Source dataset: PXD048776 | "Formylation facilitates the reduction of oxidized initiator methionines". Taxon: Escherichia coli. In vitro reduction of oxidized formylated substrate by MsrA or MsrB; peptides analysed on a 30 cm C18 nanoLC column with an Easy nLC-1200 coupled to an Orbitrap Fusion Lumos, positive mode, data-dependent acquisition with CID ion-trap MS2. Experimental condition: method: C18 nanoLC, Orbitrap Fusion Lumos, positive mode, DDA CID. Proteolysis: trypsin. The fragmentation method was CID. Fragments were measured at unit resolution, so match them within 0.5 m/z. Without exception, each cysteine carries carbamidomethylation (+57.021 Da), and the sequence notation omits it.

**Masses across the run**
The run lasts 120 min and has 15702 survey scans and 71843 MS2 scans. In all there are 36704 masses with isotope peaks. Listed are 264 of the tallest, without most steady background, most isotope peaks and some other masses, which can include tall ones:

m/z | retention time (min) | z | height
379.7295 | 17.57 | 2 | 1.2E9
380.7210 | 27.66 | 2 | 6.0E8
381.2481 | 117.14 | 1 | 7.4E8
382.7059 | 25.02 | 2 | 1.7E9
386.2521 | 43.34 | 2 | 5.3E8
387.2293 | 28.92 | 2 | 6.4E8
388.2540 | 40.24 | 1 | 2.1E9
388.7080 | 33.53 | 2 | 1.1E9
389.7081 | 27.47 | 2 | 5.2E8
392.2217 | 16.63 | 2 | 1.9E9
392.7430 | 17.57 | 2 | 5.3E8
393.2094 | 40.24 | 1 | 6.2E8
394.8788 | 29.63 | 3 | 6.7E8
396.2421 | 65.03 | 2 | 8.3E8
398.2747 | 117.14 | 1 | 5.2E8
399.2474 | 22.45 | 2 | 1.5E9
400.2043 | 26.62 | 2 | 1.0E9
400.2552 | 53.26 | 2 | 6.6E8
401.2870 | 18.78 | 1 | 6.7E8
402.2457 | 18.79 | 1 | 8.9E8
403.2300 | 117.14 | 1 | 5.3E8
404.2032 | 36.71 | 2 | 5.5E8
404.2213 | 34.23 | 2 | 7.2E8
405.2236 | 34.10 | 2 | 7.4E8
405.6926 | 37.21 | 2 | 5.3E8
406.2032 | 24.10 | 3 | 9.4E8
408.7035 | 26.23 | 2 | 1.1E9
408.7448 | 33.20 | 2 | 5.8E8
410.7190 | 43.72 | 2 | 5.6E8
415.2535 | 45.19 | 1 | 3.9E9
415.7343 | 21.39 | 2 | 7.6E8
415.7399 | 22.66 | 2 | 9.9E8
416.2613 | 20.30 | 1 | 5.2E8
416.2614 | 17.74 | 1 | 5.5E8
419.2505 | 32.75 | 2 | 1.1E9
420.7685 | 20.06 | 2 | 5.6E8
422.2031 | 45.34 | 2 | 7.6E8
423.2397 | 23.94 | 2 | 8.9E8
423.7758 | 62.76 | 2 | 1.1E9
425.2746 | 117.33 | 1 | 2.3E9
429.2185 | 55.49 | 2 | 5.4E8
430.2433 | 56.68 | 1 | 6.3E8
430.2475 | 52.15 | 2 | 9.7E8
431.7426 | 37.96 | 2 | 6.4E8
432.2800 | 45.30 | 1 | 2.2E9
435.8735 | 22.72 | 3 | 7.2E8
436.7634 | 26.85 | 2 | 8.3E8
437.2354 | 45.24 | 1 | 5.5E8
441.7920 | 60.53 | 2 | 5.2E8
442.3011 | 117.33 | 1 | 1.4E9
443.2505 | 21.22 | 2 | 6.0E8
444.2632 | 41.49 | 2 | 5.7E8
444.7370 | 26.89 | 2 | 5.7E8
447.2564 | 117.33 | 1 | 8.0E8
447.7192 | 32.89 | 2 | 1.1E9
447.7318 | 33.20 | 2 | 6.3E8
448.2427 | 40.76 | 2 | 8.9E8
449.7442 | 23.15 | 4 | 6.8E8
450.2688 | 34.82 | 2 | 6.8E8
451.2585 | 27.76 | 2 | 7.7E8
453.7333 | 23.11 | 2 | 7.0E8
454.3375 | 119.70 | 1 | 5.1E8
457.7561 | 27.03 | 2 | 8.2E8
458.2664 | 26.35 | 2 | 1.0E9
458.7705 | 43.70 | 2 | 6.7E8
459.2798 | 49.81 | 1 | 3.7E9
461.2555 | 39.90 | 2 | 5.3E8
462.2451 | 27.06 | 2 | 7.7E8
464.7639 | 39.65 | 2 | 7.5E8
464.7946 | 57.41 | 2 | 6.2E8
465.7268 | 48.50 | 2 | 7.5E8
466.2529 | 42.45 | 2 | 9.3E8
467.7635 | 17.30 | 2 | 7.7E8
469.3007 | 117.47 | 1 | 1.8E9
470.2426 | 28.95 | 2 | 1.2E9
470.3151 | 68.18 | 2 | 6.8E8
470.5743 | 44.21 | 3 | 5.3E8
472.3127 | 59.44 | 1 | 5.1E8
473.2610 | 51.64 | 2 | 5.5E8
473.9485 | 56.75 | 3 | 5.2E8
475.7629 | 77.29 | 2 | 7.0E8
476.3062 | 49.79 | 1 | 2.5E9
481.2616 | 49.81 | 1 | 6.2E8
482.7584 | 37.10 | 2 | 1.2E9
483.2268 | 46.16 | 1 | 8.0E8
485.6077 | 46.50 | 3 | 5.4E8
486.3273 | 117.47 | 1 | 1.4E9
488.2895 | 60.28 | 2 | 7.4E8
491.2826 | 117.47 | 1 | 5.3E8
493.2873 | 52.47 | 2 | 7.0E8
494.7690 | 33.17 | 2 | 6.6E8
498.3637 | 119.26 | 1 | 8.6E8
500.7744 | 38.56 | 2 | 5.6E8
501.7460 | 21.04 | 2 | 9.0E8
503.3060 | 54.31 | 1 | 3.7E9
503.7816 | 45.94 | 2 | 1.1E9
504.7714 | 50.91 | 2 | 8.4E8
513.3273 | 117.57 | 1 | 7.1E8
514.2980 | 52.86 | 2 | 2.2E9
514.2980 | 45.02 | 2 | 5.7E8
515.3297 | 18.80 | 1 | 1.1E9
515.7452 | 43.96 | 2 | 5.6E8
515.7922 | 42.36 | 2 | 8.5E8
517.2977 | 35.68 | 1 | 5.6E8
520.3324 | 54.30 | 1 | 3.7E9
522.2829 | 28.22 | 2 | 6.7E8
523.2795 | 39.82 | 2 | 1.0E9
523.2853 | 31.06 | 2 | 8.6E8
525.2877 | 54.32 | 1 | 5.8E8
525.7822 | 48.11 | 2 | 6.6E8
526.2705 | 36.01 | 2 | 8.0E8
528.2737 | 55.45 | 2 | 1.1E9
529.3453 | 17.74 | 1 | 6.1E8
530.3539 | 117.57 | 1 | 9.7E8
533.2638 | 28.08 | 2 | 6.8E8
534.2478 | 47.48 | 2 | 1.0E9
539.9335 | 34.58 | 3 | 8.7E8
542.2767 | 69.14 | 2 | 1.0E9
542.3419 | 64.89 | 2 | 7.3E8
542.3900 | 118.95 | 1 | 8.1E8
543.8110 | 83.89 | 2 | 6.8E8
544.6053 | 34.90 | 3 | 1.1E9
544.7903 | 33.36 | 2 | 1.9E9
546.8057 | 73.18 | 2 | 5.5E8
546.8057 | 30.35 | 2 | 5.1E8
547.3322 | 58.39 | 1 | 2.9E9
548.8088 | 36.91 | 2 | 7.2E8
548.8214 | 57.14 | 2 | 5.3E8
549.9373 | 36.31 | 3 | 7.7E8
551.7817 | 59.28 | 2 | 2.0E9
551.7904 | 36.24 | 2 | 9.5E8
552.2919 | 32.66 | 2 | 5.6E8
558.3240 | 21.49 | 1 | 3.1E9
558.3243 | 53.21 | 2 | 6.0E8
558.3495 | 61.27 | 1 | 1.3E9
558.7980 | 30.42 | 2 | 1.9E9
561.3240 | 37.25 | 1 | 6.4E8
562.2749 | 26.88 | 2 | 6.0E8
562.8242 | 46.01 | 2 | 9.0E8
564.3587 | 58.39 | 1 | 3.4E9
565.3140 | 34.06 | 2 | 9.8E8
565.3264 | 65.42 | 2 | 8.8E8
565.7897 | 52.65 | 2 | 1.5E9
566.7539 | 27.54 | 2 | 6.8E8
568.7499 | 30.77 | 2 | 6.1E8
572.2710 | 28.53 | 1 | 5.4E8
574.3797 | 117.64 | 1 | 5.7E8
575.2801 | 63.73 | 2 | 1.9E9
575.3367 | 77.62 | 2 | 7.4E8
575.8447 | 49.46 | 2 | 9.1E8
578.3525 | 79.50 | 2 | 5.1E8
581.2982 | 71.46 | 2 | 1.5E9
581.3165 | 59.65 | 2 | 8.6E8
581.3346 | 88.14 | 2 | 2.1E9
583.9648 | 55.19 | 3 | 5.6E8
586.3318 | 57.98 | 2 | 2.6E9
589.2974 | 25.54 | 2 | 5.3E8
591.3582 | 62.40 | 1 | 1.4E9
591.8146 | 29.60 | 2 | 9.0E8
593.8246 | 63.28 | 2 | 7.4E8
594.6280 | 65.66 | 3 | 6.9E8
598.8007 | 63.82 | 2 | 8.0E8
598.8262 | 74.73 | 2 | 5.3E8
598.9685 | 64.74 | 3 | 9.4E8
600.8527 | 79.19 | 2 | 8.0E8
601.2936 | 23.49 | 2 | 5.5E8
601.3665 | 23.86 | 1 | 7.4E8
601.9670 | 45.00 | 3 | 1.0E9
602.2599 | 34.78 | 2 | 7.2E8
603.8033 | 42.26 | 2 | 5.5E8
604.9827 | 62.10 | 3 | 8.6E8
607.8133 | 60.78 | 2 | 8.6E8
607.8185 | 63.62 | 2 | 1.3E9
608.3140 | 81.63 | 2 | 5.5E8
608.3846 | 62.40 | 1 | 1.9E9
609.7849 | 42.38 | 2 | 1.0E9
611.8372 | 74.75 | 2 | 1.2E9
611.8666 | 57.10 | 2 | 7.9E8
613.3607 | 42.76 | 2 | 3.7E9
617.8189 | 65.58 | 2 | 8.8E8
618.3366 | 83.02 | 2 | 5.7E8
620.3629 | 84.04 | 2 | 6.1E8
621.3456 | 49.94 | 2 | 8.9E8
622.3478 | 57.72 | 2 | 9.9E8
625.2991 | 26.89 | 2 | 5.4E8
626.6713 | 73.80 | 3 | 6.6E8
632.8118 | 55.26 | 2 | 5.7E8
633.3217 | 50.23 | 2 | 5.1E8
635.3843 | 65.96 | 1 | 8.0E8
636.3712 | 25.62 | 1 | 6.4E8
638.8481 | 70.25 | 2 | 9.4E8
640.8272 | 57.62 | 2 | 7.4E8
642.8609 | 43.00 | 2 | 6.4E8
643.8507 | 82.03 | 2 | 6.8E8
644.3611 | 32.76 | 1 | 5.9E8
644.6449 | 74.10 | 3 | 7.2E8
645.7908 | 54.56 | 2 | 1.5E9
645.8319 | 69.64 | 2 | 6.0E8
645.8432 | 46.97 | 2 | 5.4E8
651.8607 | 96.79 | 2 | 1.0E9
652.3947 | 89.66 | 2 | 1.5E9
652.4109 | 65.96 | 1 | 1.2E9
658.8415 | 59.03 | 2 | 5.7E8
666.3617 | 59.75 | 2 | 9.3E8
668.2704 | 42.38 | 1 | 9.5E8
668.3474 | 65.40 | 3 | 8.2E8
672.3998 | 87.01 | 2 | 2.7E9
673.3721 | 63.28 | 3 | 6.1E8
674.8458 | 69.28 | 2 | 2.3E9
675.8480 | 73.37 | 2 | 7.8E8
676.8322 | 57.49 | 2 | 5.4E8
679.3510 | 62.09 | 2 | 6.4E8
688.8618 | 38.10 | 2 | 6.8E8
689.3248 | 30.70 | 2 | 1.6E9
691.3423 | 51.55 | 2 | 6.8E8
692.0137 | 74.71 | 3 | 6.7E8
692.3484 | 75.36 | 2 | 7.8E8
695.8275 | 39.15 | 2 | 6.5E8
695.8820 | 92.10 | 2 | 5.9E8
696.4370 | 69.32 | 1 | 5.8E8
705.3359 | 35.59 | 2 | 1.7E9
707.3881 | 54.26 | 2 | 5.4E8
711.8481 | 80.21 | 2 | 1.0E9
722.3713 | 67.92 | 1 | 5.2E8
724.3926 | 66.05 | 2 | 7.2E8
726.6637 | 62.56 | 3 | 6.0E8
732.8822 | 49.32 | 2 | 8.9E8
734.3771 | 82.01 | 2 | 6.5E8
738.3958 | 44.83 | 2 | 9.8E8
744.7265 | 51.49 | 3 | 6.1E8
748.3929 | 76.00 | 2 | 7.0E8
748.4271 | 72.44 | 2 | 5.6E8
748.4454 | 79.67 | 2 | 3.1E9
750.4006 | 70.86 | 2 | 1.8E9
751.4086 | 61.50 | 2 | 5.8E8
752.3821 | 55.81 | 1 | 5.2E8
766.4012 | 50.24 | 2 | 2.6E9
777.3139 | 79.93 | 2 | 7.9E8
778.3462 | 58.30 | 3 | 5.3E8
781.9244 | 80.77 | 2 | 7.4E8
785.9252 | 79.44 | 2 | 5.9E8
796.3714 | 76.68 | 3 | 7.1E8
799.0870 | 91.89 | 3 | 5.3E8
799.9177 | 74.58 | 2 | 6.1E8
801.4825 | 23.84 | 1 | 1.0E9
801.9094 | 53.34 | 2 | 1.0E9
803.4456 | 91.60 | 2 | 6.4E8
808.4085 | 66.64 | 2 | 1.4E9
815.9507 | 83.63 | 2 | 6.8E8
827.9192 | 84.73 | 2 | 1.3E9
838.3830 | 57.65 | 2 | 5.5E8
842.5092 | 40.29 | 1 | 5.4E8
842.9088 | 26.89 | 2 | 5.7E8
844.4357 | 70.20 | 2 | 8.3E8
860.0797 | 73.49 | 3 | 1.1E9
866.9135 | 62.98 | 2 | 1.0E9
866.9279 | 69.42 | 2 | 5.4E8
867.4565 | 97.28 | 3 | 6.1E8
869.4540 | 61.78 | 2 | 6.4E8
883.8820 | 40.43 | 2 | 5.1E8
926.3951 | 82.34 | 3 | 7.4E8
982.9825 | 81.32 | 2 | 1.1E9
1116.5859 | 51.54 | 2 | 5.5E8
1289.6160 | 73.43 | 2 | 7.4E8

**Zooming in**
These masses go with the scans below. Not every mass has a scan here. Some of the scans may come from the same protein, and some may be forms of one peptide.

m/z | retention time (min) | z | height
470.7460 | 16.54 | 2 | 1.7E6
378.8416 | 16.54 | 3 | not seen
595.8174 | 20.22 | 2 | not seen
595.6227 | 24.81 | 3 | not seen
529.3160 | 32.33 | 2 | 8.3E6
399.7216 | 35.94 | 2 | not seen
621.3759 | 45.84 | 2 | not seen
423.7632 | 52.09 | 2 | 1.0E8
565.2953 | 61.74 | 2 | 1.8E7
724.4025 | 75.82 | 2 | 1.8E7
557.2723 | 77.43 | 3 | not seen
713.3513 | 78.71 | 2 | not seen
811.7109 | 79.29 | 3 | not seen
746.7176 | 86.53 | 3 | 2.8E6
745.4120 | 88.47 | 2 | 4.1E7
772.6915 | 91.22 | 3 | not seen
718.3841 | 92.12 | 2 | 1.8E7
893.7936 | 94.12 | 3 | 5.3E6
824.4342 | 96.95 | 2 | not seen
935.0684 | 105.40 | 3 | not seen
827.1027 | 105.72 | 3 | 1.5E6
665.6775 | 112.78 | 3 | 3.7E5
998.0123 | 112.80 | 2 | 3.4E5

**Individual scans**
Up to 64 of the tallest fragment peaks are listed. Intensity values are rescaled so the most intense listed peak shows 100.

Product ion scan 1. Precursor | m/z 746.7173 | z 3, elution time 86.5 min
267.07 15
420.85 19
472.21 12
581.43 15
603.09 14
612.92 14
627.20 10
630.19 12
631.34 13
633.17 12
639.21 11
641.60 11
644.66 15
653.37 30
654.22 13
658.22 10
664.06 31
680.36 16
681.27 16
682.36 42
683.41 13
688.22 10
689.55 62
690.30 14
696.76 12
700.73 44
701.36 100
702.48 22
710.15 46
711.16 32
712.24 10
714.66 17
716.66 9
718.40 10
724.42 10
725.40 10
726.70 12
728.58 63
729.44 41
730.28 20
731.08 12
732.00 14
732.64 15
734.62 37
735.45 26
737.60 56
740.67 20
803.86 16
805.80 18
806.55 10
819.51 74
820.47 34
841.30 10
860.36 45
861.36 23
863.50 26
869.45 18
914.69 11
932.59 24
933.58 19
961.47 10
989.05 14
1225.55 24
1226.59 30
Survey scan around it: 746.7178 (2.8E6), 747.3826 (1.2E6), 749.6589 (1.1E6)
Candidate: SGEQVM(+15.99)LVTNETLAPLYLDK selected as M+1
ID confidence: moderate, 80%
Other possibilities: none in contention
Protein: 3-dehydroquinate synthase (aroB, Q8X824), if the peptide is right
Fragment annotation:
* 603.09 = b11++
* 631.34 = b6-NH3+
* 639.21 = y11++
* 653.37 = b12++
* 689.55 = y12++
* 710.15 = b13++
* 740.67 = precursor-H2O+++
* 819.51 = y7+
* 820.47 = y7+ isotope
* 860.36 = b8+
* 861.36 = b8+ isotope
* 869.45 = y15++
* 932.59 = y8+
* 961.47 = b9+

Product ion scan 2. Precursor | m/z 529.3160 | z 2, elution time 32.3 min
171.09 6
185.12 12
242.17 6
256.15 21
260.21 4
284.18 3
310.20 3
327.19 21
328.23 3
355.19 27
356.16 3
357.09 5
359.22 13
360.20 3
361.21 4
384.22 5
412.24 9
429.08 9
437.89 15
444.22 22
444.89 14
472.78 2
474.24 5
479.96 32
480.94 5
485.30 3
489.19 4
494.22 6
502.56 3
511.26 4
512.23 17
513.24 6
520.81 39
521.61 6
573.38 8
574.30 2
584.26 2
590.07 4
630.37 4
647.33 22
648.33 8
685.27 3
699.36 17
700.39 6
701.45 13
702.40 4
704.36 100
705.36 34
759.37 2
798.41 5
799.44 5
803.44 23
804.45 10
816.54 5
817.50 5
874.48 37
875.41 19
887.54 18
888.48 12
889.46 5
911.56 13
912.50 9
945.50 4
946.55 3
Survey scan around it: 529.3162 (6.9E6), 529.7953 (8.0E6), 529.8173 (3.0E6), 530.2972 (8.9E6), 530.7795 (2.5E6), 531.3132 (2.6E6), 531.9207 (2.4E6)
Candidate: VAADKVDVLK
ID confidence: very strong, 99%
Other possibilities: none in contention
Protein: Cytosol non-specific dipeptidase (pepD, P15288)
Fragment annotation:
* 171.09 = b2+
* 260.21 = y2+
* 357.09 = b4+
* 359.22 = y3+
* 360.20 = y3+ isotope
* 444.22 = y8++
* 474.24 = y4+
* 479.96 = y9++
* 485.30 = b5+
* 573.38 = y5+
* 574.30 = y5+ isotope
* 584.26 = b6+
* 699.36 = b7+
* 700.39 = b7+ isotope
* 701.45 = y6+
* 702.40 = y6+ isotope
* 798.41 = b8+
* 816.54 = y7+
* 887.54 = y8+
* 888.48 = y8+ isotope
* 911.56 = b9+
* 912.50 = b9+ isotope

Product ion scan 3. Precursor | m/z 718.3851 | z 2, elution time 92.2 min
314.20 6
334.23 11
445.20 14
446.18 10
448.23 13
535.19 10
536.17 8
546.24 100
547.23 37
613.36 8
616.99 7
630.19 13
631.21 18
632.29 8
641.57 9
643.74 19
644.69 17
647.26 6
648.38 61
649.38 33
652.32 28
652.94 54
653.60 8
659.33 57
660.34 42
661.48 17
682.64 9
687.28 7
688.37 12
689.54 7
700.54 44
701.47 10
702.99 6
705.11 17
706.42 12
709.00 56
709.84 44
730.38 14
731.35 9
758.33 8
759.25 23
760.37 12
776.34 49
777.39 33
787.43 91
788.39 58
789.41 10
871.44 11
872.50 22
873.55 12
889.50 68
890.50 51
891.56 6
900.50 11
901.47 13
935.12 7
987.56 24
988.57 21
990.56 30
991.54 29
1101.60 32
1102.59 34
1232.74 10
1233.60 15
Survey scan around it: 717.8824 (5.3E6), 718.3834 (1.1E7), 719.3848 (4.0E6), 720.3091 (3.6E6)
Candidate: unknown

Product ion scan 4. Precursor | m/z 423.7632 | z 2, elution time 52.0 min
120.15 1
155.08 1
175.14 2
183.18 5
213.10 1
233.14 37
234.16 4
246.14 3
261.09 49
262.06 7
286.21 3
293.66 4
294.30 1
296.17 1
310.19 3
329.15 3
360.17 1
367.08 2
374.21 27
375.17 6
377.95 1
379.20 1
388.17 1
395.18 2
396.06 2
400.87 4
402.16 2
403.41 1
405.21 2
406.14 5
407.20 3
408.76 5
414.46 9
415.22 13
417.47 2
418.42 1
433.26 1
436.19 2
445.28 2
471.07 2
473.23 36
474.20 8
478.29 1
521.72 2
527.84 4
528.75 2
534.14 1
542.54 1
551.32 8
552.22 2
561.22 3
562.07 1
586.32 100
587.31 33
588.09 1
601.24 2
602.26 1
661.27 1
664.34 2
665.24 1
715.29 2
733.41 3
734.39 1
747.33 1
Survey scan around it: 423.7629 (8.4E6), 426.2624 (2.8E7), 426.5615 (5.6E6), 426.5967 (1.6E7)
Candidate: LFIVQAR
ID confidence: very strong, 98%
Other possibilities: none in contention
Protein: Phosphoenolpyruvate synthase (ppsA, P23538)
Fragment annotation:
* 233.14 = a2+
* 246.14 = y2+
* 261.09 = b2+
* 293.66 = y5++
* 374.21 = y3+ or b3+
* 414.46 = precursor-H2O++
* 473.23 = y4+
* 474.20 = y4+ isotope
* 586.32 = y5+
* 587.31 = y5+ isotope
* 733.41 = y6+
* 734.39 = y6+ isotope

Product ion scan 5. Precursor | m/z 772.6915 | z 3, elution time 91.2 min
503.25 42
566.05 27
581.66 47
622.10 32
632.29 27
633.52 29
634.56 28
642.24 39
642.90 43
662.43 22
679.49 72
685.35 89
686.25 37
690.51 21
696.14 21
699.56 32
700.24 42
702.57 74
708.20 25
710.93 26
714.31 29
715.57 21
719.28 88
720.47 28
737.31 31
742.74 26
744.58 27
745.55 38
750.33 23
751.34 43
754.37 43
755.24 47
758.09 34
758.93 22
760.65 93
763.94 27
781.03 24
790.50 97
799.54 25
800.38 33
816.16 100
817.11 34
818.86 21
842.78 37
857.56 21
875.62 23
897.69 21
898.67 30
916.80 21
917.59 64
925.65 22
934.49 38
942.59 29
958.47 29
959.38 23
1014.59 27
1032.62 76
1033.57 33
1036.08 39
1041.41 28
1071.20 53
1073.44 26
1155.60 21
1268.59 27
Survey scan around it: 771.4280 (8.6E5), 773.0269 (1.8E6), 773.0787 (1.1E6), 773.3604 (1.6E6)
Candidate: none found

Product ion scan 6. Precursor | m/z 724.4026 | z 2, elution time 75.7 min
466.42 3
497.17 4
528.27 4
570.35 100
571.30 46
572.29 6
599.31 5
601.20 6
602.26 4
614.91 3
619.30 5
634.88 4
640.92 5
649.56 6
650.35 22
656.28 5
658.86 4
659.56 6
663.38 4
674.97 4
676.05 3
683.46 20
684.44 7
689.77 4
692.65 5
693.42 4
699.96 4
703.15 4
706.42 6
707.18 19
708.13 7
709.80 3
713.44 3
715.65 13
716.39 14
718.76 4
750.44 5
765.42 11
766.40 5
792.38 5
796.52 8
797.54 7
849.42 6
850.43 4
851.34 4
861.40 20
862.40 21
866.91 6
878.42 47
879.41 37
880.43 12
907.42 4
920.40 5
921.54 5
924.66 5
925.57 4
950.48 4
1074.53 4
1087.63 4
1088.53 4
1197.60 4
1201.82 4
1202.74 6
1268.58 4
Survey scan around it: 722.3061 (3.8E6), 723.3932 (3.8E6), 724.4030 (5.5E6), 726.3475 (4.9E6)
Candidate: M(+15.99)VNYQLIPVNLK
ID confidence: very strong, 99%
Other possibilities: none in contention
Protein: Protein UshA (ushA, P07024)
Fragment annotation:
* 570.35 = y5+
* 571.30 = y5+ isotope
* 683.46 = y6+
* 684.44 = y6+ isotope
* 715.65 = precursor-H2O++
* 765.42 = b6+
* 766.40 = b6+ isotope
* 796.52 = y7+
* 861.40 = b7-NH3+
* 878.42 = b7+
* 924.66 = y8+
* 1074.53 = b9+
* 1087.63 = y9+

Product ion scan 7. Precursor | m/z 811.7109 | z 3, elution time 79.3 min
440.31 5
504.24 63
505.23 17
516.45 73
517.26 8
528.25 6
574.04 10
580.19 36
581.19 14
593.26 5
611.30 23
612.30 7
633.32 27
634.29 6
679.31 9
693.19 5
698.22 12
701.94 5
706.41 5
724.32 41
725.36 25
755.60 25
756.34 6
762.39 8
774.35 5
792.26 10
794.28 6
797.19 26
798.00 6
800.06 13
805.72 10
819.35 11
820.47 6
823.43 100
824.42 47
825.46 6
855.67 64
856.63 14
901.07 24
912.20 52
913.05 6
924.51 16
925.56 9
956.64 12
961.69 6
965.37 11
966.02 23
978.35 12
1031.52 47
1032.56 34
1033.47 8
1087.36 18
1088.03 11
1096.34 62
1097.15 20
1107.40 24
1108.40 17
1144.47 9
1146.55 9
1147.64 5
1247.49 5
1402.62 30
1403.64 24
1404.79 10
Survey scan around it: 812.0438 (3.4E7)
Candidate: IEPGDVLVTDM(+15.99)TDPDWEPIM(+15.99)K
ID confidence: very strong, 99%
Other possibilities: none in contention
Protein: Phosphoenolpyruvate synthase (ppsA, P23538)
Fragment annotation:
* 504.24 = y4+
* 505.23 = y4+ isotope
* 516.45 = y8++
* 574.04 = y9++
* 593.26 = b6-H2O+
* 611.30 = b6+
* 612.30 = b6+ isotope
* 633.32 = y5+
* 634.29 = y5+ isotope
* 698.22 = y11++
* 701.94 = b13++
* 706.41 = b7-H2O+
* 724.32 = b7+
* 725.36 = b7+ isotope
* 755.60 = y12++
* 819.35 = y6+
* 820.47 = y6+ isotope
* 823.43 = b8+
* 824.42 = b8+ isotope
* 855.67 = y14++
* 901.07 = b16++
* 912.20 = y15++
* 924.51 = b9+
* 925.56 = b9+ isotope
* 956.64 = b17-H2O++
* 961.69 = y16++
* 965.37 = b17++
* 1031.52 = y8+
* 1032.56 = y8+ isotope
* 1096.34 = y19++
* 1144.47 = b20++
* 1146.55 = y9+
* 1147.64 = y9+ isotope
* 1247.49 = y10+
* 1402.62 = b13+
* 1403.64 = b13+ isotope

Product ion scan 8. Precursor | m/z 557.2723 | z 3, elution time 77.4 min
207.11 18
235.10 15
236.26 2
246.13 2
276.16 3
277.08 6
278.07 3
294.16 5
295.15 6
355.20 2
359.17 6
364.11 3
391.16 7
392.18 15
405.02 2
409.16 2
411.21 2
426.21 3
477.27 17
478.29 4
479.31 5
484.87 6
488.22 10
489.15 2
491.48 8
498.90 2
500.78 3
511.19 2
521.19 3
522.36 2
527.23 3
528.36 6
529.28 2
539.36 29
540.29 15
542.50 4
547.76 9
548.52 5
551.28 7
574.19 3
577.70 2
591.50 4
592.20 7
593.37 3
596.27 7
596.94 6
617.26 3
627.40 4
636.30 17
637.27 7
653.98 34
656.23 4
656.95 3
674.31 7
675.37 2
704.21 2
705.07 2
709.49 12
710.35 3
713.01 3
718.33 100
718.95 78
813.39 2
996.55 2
Candidate: SFEDIKEFGEEIAR
ID confidence: very strong, 99%
Other possibilities: none in contention
Protein: Transcriptional repressor NrdR (nrdR, P0A8D2)
Fragment annotation:
* 207.11 = a2+
* 235.10 = b2+
* 246.13 = y2+
* 359.17 = y3+
* 364.11 = b3+
* 392.18 = y10-H2O+++ or y10-NH3+++
* 411.21 = y7++
* 488.22 = y4+
* 489.15 = y4+ isotope
* 527.23 = b9++
* 574.19 = b5-H2O+
* 592.20 = b5+
* 593.37 = b5+ isotope
* 596.27 = y10++
* 617.26 = y5+
* 653.98 = y11++
* 674.31 = y6+
* 675.37 = y6+ isotope
* 709.49 = y12-H2O++
* 718.33 = y12++
* 996.55 = b8+

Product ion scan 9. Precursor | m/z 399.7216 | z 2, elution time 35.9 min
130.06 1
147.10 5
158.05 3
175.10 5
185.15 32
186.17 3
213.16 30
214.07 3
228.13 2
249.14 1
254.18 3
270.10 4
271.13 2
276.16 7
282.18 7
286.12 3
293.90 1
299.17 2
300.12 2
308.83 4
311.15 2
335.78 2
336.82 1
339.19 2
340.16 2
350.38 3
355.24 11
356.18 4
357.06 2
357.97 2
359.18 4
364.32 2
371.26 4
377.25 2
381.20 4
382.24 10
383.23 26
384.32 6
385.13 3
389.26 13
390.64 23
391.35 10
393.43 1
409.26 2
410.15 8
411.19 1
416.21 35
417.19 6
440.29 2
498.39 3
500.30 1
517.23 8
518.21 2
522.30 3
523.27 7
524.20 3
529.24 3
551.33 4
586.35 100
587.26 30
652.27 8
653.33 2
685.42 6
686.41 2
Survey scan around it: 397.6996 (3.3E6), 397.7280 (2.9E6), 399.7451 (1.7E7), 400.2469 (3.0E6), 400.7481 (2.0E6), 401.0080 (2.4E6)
Candidate: (-17.03)-QAVQIEK
ID confidence: very strong, 99%
Other possibilities: none in contention
Protein: Phosphoenolpyruvate synthase (ppsA, P23538)
Fragment annotation:
* 147.10 = y1+
* 254.18 = a3+
* 276.16 = y2+
* 282.18 = b3+
* 371.26 = y3-H2O+
* 382.24 = a4+
* 389.26 = y3+
* 390.64 = precursor-H2O++
* 410.15 = b4+
* 411.19 = b4+ isotope
* 517.23 = y4+
* 518.21 = y4+ isotope
* 523.27 = b5+
* 524.20 = b5+ isotope
* 652.27 = b6+
* 653.33 = b6+ isotope

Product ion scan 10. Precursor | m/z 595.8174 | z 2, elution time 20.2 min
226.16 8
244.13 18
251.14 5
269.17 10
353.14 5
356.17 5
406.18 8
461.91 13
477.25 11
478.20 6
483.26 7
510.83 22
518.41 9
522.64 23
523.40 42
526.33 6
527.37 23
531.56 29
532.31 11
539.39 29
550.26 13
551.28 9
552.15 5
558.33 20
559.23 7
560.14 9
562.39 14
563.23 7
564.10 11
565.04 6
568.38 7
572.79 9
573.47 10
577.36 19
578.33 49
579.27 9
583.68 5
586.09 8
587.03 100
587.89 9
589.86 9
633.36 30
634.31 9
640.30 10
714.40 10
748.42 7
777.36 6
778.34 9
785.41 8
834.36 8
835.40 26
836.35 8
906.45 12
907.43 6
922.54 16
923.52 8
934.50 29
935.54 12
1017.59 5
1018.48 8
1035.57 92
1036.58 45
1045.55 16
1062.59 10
Candidate: KQVSDGVAHIH
ID confidence: very strong, 99%
Other possibilities: none in contention
Protein: Small ribosomal subunit protein uS11 (rpsK, P0A7S1)
Fragment annotation:
* 251.14 = y2-H2O+
* 269.17 = y2+
* 356.17 = b3+
* 406.18 = y3+
* 461.91 = b9++
* 477.25 = y4+
* 518.41 = b10++
* 558.33 = b5+
* 559.23 = b5+ isotope
* 587.03 = precursor-H2O++
* 633.36 = y6+
* 634.31 = y6+ isotope
* 714.40 = b7+
* 748.42 = y7+
* 785.41 = b8+
* 835.40 = y8+
* 836.35 = y8+ isotope
* 922.54 = b9+
* 923.52 = b9+ isotope
* 934.50 = y9+
* 935.54 = y9+ isotope
* 1017.59 = b10-H2O+
* 1018.48 = b10-NH3+
* 1035.57 = b10+
* 1036.58 = b10+ isotope
* 1045.55 = y10-NH3+
* 1062.59 = y10+

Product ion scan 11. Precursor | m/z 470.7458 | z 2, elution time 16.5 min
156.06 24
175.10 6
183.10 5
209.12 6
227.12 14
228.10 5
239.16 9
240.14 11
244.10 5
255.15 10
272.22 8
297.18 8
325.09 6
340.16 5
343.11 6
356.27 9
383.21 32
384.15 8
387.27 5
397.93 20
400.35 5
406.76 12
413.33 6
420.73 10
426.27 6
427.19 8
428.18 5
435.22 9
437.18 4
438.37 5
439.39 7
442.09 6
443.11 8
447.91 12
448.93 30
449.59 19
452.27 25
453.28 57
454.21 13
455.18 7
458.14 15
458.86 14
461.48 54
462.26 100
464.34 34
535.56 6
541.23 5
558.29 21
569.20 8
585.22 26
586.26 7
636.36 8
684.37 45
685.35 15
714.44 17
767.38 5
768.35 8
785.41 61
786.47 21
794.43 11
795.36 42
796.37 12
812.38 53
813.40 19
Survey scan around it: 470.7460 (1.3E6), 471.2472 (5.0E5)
Relative to scan 10, the neutral mass is about 250.14 Da lighter. Recurring here: scan 10's b3+, b5+, b7+ and b8+. Moved by the same mass: scan 10's y3+ to 156.06 (y1+ here), y4+ to 227.12 (y2+ here), y6+ to 383.21 (y4+ here), y8+ to 585.22 (y6+ here), y9+ to 684.37 (y7+ here).
Candidate: KQVSDGVAH
ID confidence: very strong, 99%
Other possibilities: none in contention
Protein: Small ribosomal subunit protein uS11 (rpsK, P0A7S1)
Fragment annotation:
* 156.06 = y1+
* 209.12 = y2-H2O+
* 227.12 = y2+
* 239.16 = b2-H2O+
* 240.14 = b2-NH3+
* 356.27 = b3+
* 383.21 = y4+
* 384.15 = y4+ isotope
* 406.76 = y8++
* 426.27 = b4-NH3+
* 461.48 = precursor-H2O++
* 541.23 = b5-NH3+
* 558.29 = b5+
* 585.22 = y6+
* 586.26 = y6+ isotope
* 684.37 = y7+
* 685.35 = y7+ isotope
* 714.44 = b7+
* 767.38 = b8-H2O+
* 768.35 = b8-NH3+
* 785.41 = b8+
* 786.47 = b8+ isotope
* 794.43 = y8-H2O+
* 795.36 = y8-NH3+
* 796.37 = y8-NH3+ isotope
* 812.38 = y8+
* 813.40 = y8+ isotope

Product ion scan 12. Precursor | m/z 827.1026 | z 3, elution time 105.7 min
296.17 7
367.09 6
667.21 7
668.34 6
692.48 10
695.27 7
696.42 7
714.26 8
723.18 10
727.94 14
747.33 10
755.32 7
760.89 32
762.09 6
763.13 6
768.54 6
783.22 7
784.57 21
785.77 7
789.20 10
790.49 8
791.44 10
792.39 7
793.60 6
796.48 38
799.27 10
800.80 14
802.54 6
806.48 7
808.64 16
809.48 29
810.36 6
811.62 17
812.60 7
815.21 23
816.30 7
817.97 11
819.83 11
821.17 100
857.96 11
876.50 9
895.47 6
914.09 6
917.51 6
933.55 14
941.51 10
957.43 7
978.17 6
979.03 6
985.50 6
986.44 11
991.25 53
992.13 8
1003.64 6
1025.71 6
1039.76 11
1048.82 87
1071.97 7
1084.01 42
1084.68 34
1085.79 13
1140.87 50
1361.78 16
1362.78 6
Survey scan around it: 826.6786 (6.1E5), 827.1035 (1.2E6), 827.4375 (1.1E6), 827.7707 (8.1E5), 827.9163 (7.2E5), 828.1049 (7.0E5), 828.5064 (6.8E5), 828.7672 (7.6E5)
Candidate: QALADDNLALAESLLGHPFAISGR
ID confidence: very strong, 99%
Other possibilities: none in contention
Protein: Bifunctional riboflavin kinase/FMN adenylyltransferase (ribF, P0AG42)
Fragment annotation:
* 296.17 = b3-NH3+
* 692.48 = y13++
* 723.18 = y21+++
* 727.94 = y14++
* 747.33 = y7+
* 760.89 = y22+++ or b15-H2O++
* 784.57 = y15++ or y23+++
* 819.83 = y16++
* 821.17 = precursor-H2O+++
* 857.96 = b17-H2O++
* 876.50 = y17++
* 895.47 = b9-NH3+
* 933.55 = y18++
* 941.51 = y9+
* 991.25 = y19++
* 1025.71 = b10+
* 1039.76 = y20-H2O++
* 1048.82 = y20++
* 1084.01 = y21++
* 1140.87 = y22++

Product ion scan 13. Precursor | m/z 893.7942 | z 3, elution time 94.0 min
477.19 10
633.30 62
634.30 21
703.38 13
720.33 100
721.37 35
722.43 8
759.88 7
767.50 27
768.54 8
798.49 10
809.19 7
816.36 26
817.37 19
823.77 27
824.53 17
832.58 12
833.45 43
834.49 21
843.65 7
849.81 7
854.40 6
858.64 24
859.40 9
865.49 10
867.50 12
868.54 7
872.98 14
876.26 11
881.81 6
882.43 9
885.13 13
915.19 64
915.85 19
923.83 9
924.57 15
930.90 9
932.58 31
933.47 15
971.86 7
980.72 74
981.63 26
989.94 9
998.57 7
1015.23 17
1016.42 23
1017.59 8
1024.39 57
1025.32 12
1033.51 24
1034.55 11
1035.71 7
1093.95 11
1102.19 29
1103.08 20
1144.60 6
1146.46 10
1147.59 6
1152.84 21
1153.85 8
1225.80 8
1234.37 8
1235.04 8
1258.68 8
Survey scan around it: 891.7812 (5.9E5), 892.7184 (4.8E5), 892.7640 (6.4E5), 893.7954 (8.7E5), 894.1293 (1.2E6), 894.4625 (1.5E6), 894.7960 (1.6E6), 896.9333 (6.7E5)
Candidate: VLYTPEIAENQQM(+15.99)ISLLSPFQNK
ID confidence: very strong, 99%
Other possibilities: none in contention
Protein: Protein UshA (ushA, P07024)
Fragment annotation:
* 477.19 = b4+
* 633.30 = y5+
* 634.30 = y5+ isotope
* 720.33 = y6+
* 721.37 = y6+ isotope
* 767.50 = b13++
* 816.36 = b7+
* 832.58 = y14++
* 833.45 = y7+
* 834.49 = y7+ isotope
* 867.50 = b15++
* 915.19 = b16-H2O++
* 932.58 = y16++
* 980.72 = b17++
* 998.57 = b9-H2O+
* 1016.42 = b9+
* 1017.59 = b9+ isotope
* 1024.39 = b18++
* 1033.51 = y9+
* 1034.55 = y9+ isotope
* 1102.19 = y19++
* 1146.46 = y10+ or b20++
* 1152.84 = y20++
* 1234.37 = y21++
* 1258.68 = b11+

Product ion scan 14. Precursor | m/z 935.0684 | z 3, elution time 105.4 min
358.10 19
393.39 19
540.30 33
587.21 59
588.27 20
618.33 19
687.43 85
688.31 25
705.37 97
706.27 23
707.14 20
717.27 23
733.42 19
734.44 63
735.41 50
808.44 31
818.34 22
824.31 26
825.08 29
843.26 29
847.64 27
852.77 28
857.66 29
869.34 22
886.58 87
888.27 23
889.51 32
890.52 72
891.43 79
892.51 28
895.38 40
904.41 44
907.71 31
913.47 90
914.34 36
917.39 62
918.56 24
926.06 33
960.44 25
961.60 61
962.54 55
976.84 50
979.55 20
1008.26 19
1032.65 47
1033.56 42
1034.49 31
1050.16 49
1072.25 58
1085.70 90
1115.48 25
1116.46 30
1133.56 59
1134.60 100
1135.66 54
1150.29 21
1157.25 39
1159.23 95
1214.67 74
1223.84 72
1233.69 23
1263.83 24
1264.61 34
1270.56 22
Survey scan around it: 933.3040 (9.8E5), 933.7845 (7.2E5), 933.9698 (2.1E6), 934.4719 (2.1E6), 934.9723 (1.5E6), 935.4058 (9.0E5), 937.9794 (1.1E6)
Candidate: DLEEFAM(+15.99)SYEESLKEESDSVFM(+15.99)R
ID confidence: strong, 90%
Other possibilities: none in contention
Protein: Uncharacterized protein YbeL (ybeL, P0AAU1)
Fragment annotation:
* 358.10 = b3+
* 705.37 = b6+
* 706.27 = b6+ isotope
* 824.31 = a7+
* 976.84 = y16++
* 1050.16 = y17++
* 1085.70 = y18++
* 1115.48 = y9+
* 1159.23 = y19++
* 1223.84 = y20++

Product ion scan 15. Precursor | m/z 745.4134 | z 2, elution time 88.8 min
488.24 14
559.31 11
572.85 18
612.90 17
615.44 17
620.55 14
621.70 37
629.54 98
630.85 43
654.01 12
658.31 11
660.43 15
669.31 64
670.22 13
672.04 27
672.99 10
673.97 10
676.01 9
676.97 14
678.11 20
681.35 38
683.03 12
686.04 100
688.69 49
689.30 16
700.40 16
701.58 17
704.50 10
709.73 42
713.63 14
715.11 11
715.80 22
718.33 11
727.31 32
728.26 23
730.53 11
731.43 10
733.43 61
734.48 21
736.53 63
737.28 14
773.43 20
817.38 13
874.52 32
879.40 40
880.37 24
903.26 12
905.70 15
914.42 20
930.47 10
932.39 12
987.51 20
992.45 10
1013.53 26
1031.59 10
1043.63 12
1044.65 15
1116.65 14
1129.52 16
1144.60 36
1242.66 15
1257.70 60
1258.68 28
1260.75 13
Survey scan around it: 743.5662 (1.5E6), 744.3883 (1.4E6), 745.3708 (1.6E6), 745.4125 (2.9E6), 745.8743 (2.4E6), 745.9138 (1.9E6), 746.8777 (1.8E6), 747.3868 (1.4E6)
Candidate: LKDM(+15.99)ALEDVLIIT
ID confidence: very strong, 99%
Other possibilities: none in contention
Protein: Large ribosomal subunit protein uL4 (rplD, P60725)
Fragment annotation:
* 629.54 = b11++
* 686.04 = b12++
* 736.53 = precursor-H2O++
* 817.38 = b7+
* 914.42 = b8-H2O+
* 932.39 = b8+
* 1013.53 = b9-H2O+
* 1031.59 = b9+
* 1144.60 = b10+
* 1257.70 = b11+
* 1258.68 = b11+ isotope

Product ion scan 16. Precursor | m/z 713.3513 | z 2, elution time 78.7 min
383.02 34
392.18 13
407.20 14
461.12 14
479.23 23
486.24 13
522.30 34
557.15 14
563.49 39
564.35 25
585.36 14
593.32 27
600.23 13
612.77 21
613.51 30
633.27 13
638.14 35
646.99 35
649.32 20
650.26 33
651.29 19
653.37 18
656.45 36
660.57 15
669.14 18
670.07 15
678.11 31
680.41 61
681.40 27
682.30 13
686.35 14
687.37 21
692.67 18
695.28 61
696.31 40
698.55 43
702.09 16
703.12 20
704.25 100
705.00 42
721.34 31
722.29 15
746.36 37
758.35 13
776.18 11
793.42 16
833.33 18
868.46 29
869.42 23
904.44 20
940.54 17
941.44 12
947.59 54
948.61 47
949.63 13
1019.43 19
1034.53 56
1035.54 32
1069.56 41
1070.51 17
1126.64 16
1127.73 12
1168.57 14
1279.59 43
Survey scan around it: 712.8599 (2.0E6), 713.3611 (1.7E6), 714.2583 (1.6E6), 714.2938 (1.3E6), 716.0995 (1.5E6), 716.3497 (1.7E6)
Candidate: GAEVEM(+15.99)LSADFLK
ID confidence: very strong, 99%
Other possibilities: none in contention
Protein: Lipid-A-disaccharide synthase (lpxB, Q8X8X7)
Fragment annotation:
* 407.20 = y3+
* 486.24 = b5+
* 522.30 = y4+
* 593.32 = y5+
* 633.27 = b6+
* 649.32 = y11++
* 680.41 = y6+
* 681.40 = y6+ isotope
* 704.25 = precursor-H2O++
* 746.36 = b7+
* 793.42 = y7+
* 833.33 = b8+
* 904.44 = b9+
* 940.54 = y8+
* 941.44 = y8+ isotope
* 1019.43 = b10+
* 1069.56 = y9+
* 1070.51 = y9+ isotope
* 1168.57 = y10+
* 1279.59 = b12+

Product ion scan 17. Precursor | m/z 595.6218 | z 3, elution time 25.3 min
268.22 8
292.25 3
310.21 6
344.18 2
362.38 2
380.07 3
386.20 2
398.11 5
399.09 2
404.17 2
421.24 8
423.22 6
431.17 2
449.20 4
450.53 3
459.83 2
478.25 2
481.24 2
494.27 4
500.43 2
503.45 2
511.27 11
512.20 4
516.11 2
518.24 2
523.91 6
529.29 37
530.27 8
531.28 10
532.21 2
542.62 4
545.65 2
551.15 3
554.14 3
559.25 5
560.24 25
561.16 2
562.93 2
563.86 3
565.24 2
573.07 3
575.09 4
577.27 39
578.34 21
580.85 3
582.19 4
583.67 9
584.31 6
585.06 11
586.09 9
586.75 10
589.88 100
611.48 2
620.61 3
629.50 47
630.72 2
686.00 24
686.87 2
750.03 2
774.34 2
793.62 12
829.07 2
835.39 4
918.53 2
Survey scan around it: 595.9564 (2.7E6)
Candidate: QASQLAQSASDTAQHGGK
ID confidence: strong, 90%
Other possibilities: none in contention
Protein: Methyl-accepting chemotaxis protein II (tar, P07017)
Fragment annotation:
* 511.27 = b5-NH3+
* 512.20 = b5-NH3+ isotope
* 529.29 = y16+++ or y11++
* 585.06 = y12-H2O++
* 589.88 = precursor-H2O+++
* 629.50 = y13++
* 686.00 = y14++
* 750.03 = y15++
* 793.62 = y16++
* 829.07 = y17++

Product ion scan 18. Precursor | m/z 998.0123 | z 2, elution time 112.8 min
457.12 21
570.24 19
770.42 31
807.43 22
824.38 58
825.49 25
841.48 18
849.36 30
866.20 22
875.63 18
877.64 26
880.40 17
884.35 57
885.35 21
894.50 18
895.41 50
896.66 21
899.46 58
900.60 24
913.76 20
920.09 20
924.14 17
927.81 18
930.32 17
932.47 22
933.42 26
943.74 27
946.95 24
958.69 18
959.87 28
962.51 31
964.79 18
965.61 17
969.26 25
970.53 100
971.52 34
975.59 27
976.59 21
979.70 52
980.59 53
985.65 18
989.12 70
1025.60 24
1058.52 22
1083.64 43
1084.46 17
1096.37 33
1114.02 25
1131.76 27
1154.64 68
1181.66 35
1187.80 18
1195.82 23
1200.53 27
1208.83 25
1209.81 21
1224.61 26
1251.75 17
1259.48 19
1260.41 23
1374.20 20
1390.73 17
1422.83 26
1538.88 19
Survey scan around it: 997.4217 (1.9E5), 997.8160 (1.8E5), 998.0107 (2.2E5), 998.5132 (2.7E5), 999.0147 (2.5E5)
Candidate: QALADDNLALAESLLGHPF
ID confidence: strong, 90%
Other possibilities: none in contention
Protein: Bifunctional riboflavin kinase/FMN adenylyltransferase (ribF, P0AG42)
Fragment annotation:
* 457.12 = y4+
* 570.24 = y5+
* 770.42 = y7+
* 824.38 = b8-NH3+
* 825.49 = b8-NH3+ isotope
* 841.48 = b8+
* 894.50 = b9-H2O+
* 895.41 = b9-NH3+
* 899.46 = y8+
* 900.60 = y8+ isotope
* 970.53 = y9+
* 971.52 = y9+ isotope
* 989.12 = precursor-H2O++
* 1025.60 = b10+
* 1083.64 = y10+
* 1084.46 = y10+ isotope
* 1154.64 = y11+
* 1538.88 = b15+

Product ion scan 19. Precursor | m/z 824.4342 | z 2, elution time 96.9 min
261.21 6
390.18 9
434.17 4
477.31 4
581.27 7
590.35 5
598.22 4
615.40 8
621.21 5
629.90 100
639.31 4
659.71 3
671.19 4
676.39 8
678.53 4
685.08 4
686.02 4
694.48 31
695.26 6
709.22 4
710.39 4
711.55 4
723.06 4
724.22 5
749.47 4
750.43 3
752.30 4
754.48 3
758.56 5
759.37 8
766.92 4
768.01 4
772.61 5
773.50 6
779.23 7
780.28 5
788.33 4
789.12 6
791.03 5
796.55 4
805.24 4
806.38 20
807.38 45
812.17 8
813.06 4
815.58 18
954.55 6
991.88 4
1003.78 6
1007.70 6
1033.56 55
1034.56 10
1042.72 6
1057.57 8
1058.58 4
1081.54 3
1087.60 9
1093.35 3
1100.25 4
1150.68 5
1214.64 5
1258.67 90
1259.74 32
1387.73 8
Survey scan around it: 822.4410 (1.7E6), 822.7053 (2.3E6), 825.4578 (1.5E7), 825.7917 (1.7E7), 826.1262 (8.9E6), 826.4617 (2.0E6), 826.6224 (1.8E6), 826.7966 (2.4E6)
Candidate: LFEPQPLELFATDK
ID confidence: very strong, 99%
Other possibilities: none in contention
Protein: Bifunctional riboflavin kinase/FMN adenylyltransferase (ribF, P0AG42)
Fragment annotation:
* 261.21 = b2+
* 390.18 = b3+
* 434.17 = y4+
* 581.27 = y5+
* 598.22 = b5-NH3+
* 615.40 = b5+
* 629.90 = y11++
* 676.39 = y6-H2O+
* 694.48 = y6+ or y12++
* 768.01 = y13++
* 806.38 = y7-NH3+
* 807.38 = b7-H2O+
* 815.58 = precursor-H2O++
* 954.55 = b8+
* 1033.56 = y9+
* 1034.56 = y9+ isotope
* 1214.64 = b10+
* 1258.67 = y11+
* 1259.74 = y11+ isotope
* 1387.73 = y12+

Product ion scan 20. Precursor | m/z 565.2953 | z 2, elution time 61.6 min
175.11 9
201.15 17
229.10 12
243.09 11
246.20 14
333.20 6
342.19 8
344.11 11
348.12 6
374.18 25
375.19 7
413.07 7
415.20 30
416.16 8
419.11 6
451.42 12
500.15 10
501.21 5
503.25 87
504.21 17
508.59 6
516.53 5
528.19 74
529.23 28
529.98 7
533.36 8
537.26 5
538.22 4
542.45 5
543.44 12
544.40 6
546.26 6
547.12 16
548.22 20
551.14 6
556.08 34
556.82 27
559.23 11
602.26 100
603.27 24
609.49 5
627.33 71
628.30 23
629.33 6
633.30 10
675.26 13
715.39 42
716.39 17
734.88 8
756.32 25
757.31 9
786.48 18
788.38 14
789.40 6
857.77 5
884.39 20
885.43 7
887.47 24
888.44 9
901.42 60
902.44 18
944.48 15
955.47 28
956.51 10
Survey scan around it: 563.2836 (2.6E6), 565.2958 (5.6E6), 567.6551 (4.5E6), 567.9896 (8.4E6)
Candidate: DIDALVEQAR
ID confidence: very strong, 99%
Other possibilities: none in contention
Protein: Uncharacterized protein YbeL (ybeL, P0AAU1)
Fragment annotation:
* 175.11 = y1+
* 201.15 = a2+
* 229.10 = b2+
* 246.20 = y2+
* 344.11 = b3+
* 374.18 = y3+
* 375.19 = y3+ isotope
* 415.20 = b4+
* 416.16 = b4+ isotope
* 451.42 = y8++
* 503.25 = y4+
* 504.21 = y4+ isotope
* 528.19 = b5+
* 529.23 = b5+ isotope
* 556.08 = precursor-H2O++
* 602.26 = y5+
* 603.27 = y5+ isotope
* 627.33 = b6+
* 628.30 = b6+ isotope
* 715.39 = y6+
* 716.39 = y6+ isotope
* 756.32 = b7+
* 757.31 = b7+ isotope
* 786.48 = y7+
* 884.39 = b8+
* 885.43 = b8+ isotope
* 901.42 = y8+
* 902.44 = y8+ isotope
* 955.47 = b9+
* 956.51 = b9+ isotope

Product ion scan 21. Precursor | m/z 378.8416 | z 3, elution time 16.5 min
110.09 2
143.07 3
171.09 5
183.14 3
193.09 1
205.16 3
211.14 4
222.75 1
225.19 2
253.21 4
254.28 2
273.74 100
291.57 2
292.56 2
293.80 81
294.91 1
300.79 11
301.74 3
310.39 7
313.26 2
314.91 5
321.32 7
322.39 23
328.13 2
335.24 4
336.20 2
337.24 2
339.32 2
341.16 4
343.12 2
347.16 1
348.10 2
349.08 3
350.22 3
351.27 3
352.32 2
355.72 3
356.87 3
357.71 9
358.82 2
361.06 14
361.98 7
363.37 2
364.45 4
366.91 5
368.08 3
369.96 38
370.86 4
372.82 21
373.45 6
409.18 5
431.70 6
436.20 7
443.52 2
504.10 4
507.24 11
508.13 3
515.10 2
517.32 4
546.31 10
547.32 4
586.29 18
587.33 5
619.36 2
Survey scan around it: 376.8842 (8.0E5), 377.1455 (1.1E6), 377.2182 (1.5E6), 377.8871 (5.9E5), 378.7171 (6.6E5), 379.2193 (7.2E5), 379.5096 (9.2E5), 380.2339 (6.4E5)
Candidate: TM(+15.99)HEIADSSK
ID confidence: strong, 95%
Other possibilities: none in contention
Protein: Methyl-accepting chemotaxis protein II (tar, P07017)
Fragment annotation:
* 321.32 = y3+
* 372.82 = precursor-H2O+++
* 436.20 = y4+
* 507.24 = y5+
* 508.13 = y5+ isotope

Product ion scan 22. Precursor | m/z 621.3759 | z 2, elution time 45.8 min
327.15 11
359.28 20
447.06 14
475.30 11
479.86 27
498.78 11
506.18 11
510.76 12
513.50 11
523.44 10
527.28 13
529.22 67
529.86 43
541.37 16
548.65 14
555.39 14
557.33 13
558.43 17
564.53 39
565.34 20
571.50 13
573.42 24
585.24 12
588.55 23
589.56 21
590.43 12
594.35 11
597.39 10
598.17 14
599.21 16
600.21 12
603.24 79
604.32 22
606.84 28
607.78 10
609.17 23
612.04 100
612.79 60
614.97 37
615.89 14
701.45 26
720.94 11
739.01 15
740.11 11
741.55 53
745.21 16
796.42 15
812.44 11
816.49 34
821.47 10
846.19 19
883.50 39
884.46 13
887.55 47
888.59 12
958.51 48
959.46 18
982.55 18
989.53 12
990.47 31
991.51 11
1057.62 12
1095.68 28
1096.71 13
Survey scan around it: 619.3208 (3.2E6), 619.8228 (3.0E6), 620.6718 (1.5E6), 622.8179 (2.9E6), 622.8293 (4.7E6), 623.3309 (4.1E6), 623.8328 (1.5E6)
Compared with scan 2, this peptide measures about 184.12 Da heavier. Recurring here: scan 2's y3+, y5+, y6+, y7+, y8+ and y9++. Shifted by that mass: that scan's b4+ to 541.37 (b6+ here), b7+ to 883.50 (b9+ here), b8+ to 982.55 (b10+ here), b9+ to 1095.68 (b11+ here).
Candidate: IAVAADKVDVLK
ID confidence: very strong, 99%
Other possibilities: none in contention
Protein: Cytosol non-specific dipeptidase (pepD, P15288)
Fragment annotation:
* 359.28 = y3+
* 479.86 = y9++
* 529.22 = y10++
* 541.37 = b6+
* 555.39 = y5-H2O+
* 573.42 = y5+
* 612.04 = precursor-H2O++
* 701.45 = y6+
* 816.49 = y7+
* 883.50 = b9+
* 884.46 = b9+ isotope
* 887.55 = y8+
* 888.59 = y8+ isotope
* 958.51 = y9+
* 959.46 = y9+ isotope
* 982.55 = b10+
* 1057.62 = y10+
* 1095.68 = b11+
* 1096.71 = b11+ isotope

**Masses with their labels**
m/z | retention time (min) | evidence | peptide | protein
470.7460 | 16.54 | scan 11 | KQVSDGVAH | rpsK
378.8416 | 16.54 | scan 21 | TM(+15.99)HEIADSSK | tar
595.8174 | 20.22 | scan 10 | KQVSDGVAHIH | rpsK
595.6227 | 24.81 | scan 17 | QASQLAQSASDTAQHGGK | tar
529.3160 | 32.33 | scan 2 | VAADKVDVLK | pepD
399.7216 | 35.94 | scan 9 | (-17.03)-QAVQIEK | ppsA
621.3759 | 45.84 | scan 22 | IAVAADKVDVLK | pepD
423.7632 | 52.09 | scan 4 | LFIVQAR | ppsA
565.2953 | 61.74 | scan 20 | DIDALVEQAR | ybeL
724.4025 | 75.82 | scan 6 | M(+15.99)VNYQLIPVNLK | ushA
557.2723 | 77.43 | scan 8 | SFEDIKEFGEEIAR | nrdR
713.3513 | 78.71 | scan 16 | GAEVEM(+15.99)LSADFLK | lpxB
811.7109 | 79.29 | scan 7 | IEPGDVLVTDM(+15.99)TDPDWEPIM(+15.99)K | ppsA
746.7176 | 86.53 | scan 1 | SGEQVM(+15.99)LVTNETLAPLYLDK selected as M+1 (uncertain) | aroB, if the peptide is right
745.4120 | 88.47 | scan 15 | LKDM(+15.99)ALEDVLIIT | rplD
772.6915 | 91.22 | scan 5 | unknown | -
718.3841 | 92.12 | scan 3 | unknown | -
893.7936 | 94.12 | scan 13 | VLYTPEIAENQQM(+15.99)ISLLSPFQNK | ushA
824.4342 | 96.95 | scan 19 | LFEPQPLELFATDK | ribF
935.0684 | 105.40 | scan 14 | DLEEFAM(+15.99)SYEESLKEESDSVFM(+15.99)R | ybeL
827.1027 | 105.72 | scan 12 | QALADDNLALAESLLGHPFAISGR | ribF
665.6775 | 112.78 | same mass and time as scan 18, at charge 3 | QALADDNLALAESLLGHPF | ribF
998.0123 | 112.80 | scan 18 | QALADDNLALAESLLGHPF | ribF

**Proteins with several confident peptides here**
- Scans 2 and 22: 2 peptides of Cytosol non-specific dipeptidase (pepD, P15288). These scans cover residues 266-277 of its 485 residues.
- Scans 4, 7 and 9: 3 peptides of Phosphoenolpyruvate synthase (ppsA, P23538). These scans cover residues 305-311, 330-336 and 386-406 of its 792 residues.
- Scans 6 and 13: 2 peptides of Protein UshA (ushA, P07024). These scans cover residues 309-320 and 333-355 of its 550 residues.
- Scans 10 and 11: 2 peptides of Small ribosomal subunit protein uS11 (rpsK, P0A7S1). These scans cover residues 14-24 of its 129 residues.
- Scans 12, 18 and 19: 3 peptides of Bifunctional riboflavin kinase/FMN adenylyltransferase (ribF, P0AG42). These scans cover residues 54-67 and 171-194 of its 313 residues.
- Scans 14 and 20: 2 peptides of Uncharacterized protein YbeL (ybeL, P0AAU1). These scans cover residues 25-34 and 58-80 of its 160 residues.
- Scans 17 and 21: 2 peptides of Methyl-accepting chemotaxis protein II (tar, P07017). These scans cover residues 323-340 and 348-357 of its 553 residues.